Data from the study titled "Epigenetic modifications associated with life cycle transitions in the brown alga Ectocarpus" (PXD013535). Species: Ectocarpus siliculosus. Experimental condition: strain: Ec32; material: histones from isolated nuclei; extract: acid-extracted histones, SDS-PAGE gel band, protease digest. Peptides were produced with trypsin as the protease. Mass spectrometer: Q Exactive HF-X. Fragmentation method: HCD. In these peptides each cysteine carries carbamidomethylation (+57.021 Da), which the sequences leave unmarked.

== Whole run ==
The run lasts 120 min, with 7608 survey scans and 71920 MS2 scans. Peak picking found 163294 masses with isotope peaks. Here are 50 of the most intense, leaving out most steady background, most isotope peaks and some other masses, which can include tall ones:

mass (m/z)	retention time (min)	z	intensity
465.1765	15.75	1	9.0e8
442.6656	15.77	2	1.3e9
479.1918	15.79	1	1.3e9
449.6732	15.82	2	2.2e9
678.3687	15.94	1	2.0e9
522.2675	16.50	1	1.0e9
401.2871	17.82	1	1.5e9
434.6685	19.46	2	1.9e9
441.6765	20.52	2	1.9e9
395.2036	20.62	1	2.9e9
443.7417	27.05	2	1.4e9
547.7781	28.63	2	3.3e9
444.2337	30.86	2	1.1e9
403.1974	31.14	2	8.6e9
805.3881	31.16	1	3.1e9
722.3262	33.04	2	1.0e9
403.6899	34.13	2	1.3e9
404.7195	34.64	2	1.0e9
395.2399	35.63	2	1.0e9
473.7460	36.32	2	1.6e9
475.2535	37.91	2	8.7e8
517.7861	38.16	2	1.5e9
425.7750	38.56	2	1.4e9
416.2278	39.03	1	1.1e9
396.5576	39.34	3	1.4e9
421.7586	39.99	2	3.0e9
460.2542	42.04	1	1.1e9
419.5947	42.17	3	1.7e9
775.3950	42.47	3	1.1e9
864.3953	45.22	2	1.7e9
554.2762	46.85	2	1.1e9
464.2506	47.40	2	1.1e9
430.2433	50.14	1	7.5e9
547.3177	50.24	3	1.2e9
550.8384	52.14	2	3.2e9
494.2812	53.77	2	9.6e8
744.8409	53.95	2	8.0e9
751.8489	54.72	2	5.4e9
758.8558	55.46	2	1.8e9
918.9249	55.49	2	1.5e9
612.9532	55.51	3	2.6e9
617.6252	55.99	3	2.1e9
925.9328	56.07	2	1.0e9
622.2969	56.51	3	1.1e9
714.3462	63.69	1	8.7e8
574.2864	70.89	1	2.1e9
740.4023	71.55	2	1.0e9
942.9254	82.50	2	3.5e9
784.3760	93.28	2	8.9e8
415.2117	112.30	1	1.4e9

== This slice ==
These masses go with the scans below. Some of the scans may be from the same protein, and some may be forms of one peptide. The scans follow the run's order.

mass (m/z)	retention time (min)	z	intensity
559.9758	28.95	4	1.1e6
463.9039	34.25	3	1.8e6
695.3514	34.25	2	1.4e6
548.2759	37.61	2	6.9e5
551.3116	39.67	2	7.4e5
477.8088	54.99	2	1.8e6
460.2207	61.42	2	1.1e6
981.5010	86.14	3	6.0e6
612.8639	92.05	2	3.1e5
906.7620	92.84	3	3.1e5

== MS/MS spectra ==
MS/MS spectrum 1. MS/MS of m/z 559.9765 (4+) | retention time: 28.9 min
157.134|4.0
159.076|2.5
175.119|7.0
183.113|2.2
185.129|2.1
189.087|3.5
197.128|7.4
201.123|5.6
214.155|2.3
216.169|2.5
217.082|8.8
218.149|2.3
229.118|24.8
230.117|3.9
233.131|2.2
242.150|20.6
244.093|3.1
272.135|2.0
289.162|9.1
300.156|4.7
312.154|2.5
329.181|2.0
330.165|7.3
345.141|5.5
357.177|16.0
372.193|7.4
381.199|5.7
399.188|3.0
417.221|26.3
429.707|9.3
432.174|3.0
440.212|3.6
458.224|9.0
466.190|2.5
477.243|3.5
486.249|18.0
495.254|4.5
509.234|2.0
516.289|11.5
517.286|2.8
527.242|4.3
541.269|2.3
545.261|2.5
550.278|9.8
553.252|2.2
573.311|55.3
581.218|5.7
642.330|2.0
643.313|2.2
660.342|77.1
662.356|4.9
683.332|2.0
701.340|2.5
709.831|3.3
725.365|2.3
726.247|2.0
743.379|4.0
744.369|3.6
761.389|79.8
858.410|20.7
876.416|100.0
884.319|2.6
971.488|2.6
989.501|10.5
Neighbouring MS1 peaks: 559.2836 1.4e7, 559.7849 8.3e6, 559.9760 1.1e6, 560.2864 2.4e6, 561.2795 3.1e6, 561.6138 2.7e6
Marked peaks: no ion series assigned
Likeliest peptide: no confident match
Seems to contain ions of: GALDTSGVQNR (2+), giving y1 175.119, b3 242.150, y2 289.162, b4 357.177, y3 417.221, b5 458.224, y4 516.289, b6 545.261, y5 573.311, y6 660.342, y7 761.389, y8 876.416, y9 989.501

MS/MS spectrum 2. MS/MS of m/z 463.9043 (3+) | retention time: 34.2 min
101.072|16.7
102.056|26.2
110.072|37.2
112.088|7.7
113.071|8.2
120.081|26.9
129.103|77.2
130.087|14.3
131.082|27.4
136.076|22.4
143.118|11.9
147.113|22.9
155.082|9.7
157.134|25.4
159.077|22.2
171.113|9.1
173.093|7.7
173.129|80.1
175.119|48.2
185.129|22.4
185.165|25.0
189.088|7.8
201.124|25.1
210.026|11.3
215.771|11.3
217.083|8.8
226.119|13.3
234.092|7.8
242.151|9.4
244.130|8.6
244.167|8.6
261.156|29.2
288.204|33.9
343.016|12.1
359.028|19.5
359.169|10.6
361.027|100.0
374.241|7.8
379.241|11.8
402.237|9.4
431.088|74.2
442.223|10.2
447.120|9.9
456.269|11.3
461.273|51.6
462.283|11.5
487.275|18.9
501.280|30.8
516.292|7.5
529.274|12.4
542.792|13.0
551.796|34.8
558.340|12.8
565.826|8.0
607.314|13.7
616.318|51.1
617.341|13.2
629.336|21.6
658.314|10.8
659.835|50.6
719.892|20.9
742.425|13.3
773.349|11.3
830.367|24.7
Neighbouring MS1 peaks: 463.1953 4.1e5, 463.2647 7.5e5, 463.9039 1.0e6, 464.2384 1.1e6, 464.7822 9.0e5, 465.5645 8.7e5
Marked peaks:
ion	m/z
y1-H2O	129.103
y4	461.273
a5	501.280
y2	261.156
y2^2+	131.082
E immonium	102.056
b8	830.367
y1	147.113
y1-NH3	130.087
b5	529.274
b7	773.349
b6	658.314
b3	359.169
y2-NH3	244.130
y3	374.241
R-NH3 immonium	112.088
Likeliest peptide: SDRLGEDGVSLNK
P(correct): 99%
Protein: Rab32L, RAB family GTPase (Rab32L, D7FK72)

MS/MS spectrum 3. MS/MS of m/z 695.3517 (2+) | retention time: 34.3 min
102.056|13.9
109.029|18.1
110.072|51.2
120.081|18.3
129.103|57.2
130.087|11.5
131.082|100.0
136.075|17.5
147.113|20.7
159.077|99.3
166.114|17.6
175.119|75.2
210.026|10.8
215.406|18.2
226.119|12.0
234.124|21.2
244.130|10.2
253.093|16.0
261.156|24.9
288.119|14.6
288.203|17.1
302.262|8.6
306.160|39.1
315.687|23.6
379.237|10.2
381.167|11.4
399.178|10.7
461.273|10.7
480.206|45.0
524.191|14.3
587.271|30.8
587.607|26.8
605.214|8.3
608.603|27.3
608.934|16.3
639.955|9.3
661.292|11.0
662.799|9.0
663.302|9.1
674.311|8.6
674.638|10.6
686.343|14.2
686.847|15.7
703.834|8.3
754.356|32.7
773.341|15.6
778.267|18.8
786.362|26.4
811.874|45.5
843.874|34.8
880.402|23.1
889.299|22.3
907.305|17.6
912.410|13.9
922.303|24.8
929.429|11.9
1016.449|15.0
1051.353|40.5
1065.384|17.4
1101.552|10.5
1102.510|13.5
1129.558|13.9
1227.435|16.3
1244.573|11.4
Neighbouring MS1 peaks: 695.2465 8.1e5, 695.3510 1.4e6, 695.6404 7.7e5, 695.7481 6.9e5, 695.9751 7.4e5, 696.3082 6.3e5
Same neutral mass as scan 2, at another charge and at about the same time. Shared peaks include scan 2's b7, y1, y2 and y4.
Marked peaks:
ion	m/z
y1-H2O	129.103
y2	261.156
y1	147.113
parent-NH3^2+	686.847
b7	773.341
parent-H2O^2+	686.343
E immonium	102.056
b11	1129.558
b9-NH3	912.410
b9	929.429
y1-NH3	130.087
y4	461.273
a11	1101.552
y2-NH3	244.130
Likeliest peptide: SDRLGEDGVSLNK
P(correct): 90%
Protein: Rab32L, RAB family GTPase (Rab32L, D7FK72)

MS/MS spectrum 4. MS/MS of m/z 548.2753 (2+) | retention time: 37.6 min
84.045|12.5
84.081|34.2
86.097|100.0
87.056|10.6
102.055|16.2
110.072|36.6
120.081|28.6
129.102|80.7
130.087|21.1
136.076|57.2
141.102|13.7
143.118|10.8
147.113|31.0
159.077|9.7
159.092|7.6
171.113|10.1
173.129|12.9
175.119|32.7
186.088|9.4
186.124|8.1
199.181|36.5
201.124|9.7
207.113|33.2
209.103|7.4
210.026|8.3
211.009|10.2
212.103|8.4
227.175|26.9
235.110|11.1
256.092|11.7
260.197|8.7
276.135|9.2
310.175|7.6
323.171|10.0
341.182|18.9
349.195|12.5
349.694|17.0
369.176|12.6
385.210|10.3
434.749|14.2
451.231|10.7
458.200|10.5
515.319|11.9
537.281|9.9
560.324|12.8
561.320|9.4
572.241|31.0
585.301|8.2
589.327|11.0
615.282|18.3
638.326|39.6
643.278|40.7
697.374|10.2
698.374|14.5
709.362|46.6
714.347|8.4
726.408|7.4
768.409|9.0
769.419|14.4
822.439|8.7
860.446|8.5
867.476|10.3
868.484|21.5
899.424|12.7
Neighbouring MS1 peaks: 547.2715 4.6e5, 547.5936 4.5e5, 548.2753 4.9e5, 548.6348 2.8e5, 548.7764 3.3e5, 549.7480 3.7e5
Marked peaks:
ion	m/z
L/I immonium	86.097
y6	709.362
y5	638.326
y1	175.119
F immonium	120.081
a1	102.055
b4-H2O	369.176
E-H2O immonium	84.045
b3-H2O	256.092
N immonium	87.056
y4	537.281
a2	159.077
y7	822.439
Likeliest peptide: EGSLATNTFR
P(correct): 99%
Protein: Rab32L, RAB family GTPase (Rab32L, D7FK72)

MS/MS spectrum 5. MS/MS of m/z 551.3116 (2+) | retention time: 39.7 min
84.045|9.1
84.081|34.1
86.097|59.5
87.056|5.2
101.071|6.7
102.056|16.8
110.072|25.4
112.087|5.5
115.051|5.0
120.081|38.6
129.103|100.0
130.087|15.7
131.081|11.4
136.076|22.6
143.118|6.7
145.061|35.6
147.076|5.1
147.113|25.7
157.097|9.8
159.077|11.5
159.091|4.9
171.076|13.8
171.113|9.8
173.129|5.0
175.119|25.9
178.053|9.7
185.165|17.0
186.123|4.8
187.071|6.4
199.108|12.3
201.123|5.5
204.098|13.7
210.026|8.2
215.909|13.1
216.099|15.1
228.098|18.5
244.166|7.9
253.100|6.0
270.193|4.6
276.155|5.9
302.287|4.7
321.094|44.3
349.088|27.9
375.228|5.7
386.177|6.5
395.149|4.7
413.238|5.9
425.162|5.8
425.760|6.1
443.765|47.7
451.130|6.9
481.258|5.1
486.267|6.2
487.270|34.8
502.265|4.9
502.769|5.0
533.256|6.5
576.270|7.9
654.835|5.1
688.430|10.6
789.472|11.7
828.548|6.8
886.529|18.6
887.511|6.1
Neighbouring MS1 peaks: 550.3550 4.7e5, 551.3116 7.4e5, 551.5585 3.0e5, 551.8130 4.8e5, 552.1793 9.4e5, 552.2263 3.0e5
Marked peaks:
ion	m/z
y1-H2O	129.103
L/I immonium	86.097
y8^2+	443.765
b2	145.061
K-NH3 immonium	84.081
y1	147.113
y8	886.529
E immonium	102.056
y1-NH3	130.087
b3	216.099
y7	789.472
y6	688.430
E-H2O immonium	84.045
y2	276.155
int(PTTL)	413.238
y3	375.228
Likeliest peptide: SGAPTTLVVEK
P(correct): 99%
Protein: Dipeptidyl peptidase IV (Esi_0282_0006, D7FUX6)

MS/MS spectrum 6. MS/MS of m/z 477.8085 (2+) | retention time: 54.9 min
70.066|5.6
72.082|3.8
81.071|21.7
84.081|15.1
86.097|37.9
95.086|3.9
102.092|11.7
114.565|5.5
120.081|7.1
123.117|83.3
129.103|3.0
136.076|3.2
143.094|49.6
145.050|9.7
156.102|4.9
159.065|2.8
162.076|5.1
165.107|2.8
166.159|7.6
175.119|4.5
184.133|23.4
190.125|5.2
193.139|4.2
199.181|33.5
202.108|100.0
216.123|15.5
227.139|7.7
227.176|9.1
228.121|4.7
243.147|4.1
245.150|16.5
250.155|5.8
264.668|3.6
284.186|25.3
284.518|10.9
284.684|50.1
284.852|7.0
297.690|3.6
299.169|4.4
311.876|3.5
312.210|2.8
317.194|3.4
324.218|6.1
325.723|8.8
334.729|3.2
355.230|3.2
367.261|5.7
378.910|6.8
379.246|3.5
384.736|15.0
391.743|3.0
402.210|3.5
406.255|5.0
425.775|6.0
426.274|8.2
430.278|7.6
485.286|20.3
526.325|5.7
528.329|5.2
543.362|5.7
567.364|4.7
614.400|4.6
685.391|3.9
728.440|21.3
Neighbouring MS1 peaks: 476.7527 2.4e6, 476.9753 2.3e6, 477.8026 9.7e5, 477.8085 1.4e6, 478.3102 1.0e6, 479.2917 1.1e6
Marked peaks:
ion	m/z
L/I immonium	86.097
a2	199.181
y7	728.440
b2	227.176
y4	430.278
y5	543.362
y6	614.400
y1	175.119
y3	317.194
Likeliest peptide: LINALIAAR
P(correct): 99%
Protein: Dipeptidyl peptidase IV (Esi_0282_0006, D7FUX6)

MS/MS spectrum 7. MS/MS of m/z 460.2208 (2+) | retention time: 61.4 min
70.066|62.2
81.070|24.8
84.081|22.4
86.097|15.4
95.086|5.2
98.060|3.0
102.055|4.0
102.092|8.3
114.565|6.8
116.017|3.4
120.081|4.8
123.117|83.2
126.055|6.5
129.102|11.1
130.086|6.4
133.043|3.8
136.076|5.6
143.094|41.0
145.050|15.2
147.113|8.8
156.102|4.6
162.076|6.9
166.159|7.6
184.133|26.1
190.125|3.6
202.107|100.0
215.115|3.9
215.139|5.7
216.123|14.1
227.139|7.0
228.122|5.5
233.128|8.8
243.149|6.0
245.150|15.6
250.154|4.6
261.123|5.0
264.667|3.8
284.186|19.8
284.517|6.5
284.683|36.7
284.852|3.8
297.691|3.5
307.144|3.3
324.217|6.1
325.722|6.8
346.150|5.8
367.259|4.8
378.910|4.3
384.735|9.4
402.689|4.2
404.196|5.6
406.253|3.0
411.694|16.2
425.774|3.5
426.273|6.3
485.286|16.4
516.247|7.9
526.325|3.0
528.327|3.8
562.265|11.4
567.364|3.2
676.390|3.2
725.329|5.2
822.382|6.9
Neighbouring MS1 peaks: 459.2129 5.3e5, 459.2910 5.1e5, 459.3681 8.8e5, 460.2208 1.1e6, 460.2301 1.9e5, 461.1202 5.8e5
Marked peaks: no ion series assigned
Likeliest peptide: unassigned

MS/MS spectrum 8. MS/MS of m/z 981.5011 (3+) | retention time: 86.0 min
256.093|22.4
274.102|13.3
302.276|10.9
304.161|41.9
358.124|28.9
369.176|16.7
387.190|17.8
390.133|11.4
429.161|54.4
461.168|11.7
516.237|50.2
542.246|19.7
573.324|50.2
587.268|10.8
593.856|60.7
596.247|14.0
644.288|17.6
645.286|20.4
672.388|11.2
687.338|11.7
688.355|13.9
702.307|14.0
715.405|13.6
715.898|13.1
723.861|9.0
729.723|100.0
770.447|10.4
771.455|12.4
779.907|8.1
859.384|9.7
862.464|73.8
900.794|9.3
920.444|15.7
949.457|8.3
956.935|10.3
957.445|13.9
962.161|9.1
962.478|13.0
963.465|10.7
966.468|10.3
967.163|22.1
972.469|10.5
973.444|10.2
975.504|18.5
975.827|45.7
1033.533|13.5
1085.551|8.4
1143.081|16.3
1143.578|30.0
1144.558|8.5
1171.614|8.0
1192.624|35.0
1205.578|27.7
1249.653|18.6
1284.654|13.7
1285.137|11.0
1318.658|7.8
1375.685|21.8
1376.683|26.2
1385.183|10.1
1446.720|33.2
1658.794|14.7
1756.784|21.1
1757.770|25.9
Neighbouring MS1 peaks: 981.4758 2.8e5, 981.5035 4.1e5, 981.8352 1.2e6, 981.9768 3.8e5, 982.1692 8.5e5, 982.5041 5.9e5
Marked peaks:
ion	m/z
y22^3+	862.464
y10^2+	593.856
b4	429.161
parent-NH3^3+	975.827
y20-NH3^2+	1192.624
y19-NH3^2+ 13C	1143.578
b3	358.124
b24-H2O^2+	1375.685
b15	1756.784
b5	542.246
parent-H2O^3+	975.504
y19-NH3^2+	1143.081
b22^2+	1284.654
y12^2+	715.405
y7	770.447
b16^2+	956.935
y18-NH3^2+	1085.551
y13^2+	779.907
Likeliest peptide: (ac)-AEDAIVDTEELREQDRFLPIANISR
P(correct): 90%
Protein: Histone-like transcription factor (Esi_0201_0037, D8LI33)

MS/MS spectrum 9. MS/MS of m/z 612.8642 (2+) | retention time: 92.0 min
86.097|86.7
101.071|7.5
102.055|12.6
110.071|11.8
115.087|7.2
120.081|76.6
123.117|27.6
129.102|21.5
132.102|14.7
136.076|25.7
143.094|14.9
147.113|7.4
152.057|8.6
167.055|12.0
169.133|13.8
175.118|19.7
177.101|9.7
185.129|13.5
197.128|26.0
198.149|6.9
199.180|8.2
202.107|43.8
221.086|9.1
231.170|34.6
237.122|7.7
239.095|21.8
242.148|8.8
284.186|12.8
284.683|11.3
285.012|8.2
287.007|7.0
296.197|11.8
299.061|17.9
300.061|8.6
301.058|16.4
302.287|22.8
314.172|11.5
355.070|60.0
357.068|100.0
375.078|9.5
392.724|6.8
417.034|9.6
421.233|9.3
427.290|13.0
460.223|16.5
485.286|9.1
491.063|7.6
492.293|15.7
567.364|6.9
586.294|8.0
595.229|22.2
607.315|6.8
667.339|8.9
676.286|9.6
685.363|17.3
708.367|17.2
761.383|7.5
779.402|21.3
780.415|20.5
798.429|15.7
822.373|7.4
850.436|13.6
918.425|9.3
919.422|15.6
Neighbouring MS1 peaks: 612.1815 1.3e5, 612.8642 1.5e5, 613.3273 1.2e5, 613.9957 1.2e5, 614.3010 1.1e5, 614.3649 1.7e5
Marked peaks:
ion	m/z
L/I immonium	86.097
y2	231.170
b9	798.429
y1	132.102
b2	185.129
y4	427.290
E immonium	102.055
int(PVV)	296.197
b3	314.172
b8-H2O	667.339
Likeliest peptide: LAEVGAGSLPVVL
P(correct): 90%
Protein: Rab32L, RAB family GTPase (Rab32L, D7FK72)

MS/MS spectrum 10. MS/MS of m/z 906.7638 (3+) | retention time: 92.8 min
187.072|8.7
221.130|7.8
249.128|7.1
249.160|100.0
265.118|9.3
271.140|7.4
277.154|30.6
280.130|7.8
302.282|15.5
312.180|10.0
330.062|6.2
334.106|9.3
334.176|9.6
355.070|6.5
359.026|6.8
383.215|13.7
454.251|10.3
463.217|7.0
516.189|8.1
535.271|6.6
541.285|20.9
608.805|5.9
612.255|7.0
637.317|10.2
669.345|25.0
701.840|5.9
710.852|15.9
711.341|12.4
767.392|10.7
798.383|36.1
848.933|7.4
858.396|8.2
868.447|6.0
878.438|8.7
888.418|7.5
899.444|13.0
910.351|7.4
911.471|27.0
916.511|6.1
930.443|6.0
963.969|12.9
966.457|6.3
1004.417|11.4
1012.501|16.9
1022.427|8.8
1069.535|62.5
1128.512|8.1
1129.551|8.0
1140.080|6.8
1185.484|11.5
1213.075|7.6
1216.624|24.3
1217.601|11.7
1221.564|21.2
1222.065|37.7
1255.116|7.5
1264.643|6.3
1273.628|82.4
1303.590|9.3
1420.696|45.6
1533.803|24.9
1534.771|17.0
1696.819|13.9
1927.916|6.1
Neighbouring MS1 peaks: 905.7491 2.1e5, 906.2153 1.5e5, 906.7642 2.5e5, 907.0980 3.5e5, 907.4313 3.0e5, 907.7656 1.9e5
Marked peaks:
ion	m/z
a2	249.160
y12	1273.628
y10	1069.535
y13	1420.696
y22^2+ 13C	1222.065
y7	798.383
b2	277.154
y8	911.471
y6	669.345
y22^2+	1221.564
y5	541.285
y13^2+	710.852
y15	1696.819
y3	383.215
y16^2+	899.444
y17^2+	963.969
b10	1185.484
b9-H2O	1004.417
y14^2+	767.392
y4	454.251
y12^2+	637.317
y2	312.180
b3	334.176
int(TY)	265.118
b9	1022.427
int(GE)	187.072
y15^2+	848.933
b4	463.217
y10^2+	535.271
y11^2+	608.805
y13-H2O^2+	701.840
Likeliest peptide: LYGEDDVETYLFGFGTLEQSAAHR
P(correct): 99%
Protein: Thioredoxin reductase (Esi_0051_0039, D7G3G5)

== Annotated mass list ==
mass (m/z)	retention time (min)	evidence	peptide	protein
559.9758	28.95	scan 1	unlabelled	-
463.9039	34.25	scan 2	SDRLGEDGVSLNK	Rab32L
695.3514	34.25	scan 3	SDRLGEDGVSLNK	Rab32L
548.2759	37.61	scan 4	EGSLATNTFR	Rab32L
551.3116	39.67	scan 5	SGAPTTLVVEK	Dipeptidyl peptidase IV (D7FUX6)
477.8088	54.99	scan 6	LINALIAAR	Dipeptidyl peptidase IV (D7FUX6)
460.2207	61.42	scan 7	unlabelled	-
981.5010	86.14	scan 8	(ac)-AEDAIVDTEELREQDRFLPIANISR	Histone-like transcription factor (D8LI33)
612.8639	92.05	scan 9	LAEVGAGSLPVVL	Rab32L
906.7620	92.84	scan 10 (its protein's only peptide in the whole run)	LYGEDDVETYLFGFGTLEQSAAHR	Thioredoxin reductase (D7G3G5) (rests on one peptide)

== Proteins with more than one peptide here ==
- Scans 2, 3, 4 and 9: 3 peptides of Rab32L, RAB family GTPase (Rab32L, D7FK72). These scans cover residues 126-135, 166-178 and 183-195 of its 297 residues.
- Scans 5 and 6: 2 peptides of Dipeptidyl peptidase IV (Esi_0282_0006, D7FUX6). These scans cover residues 385-395 and 818-826 of its 873 residues.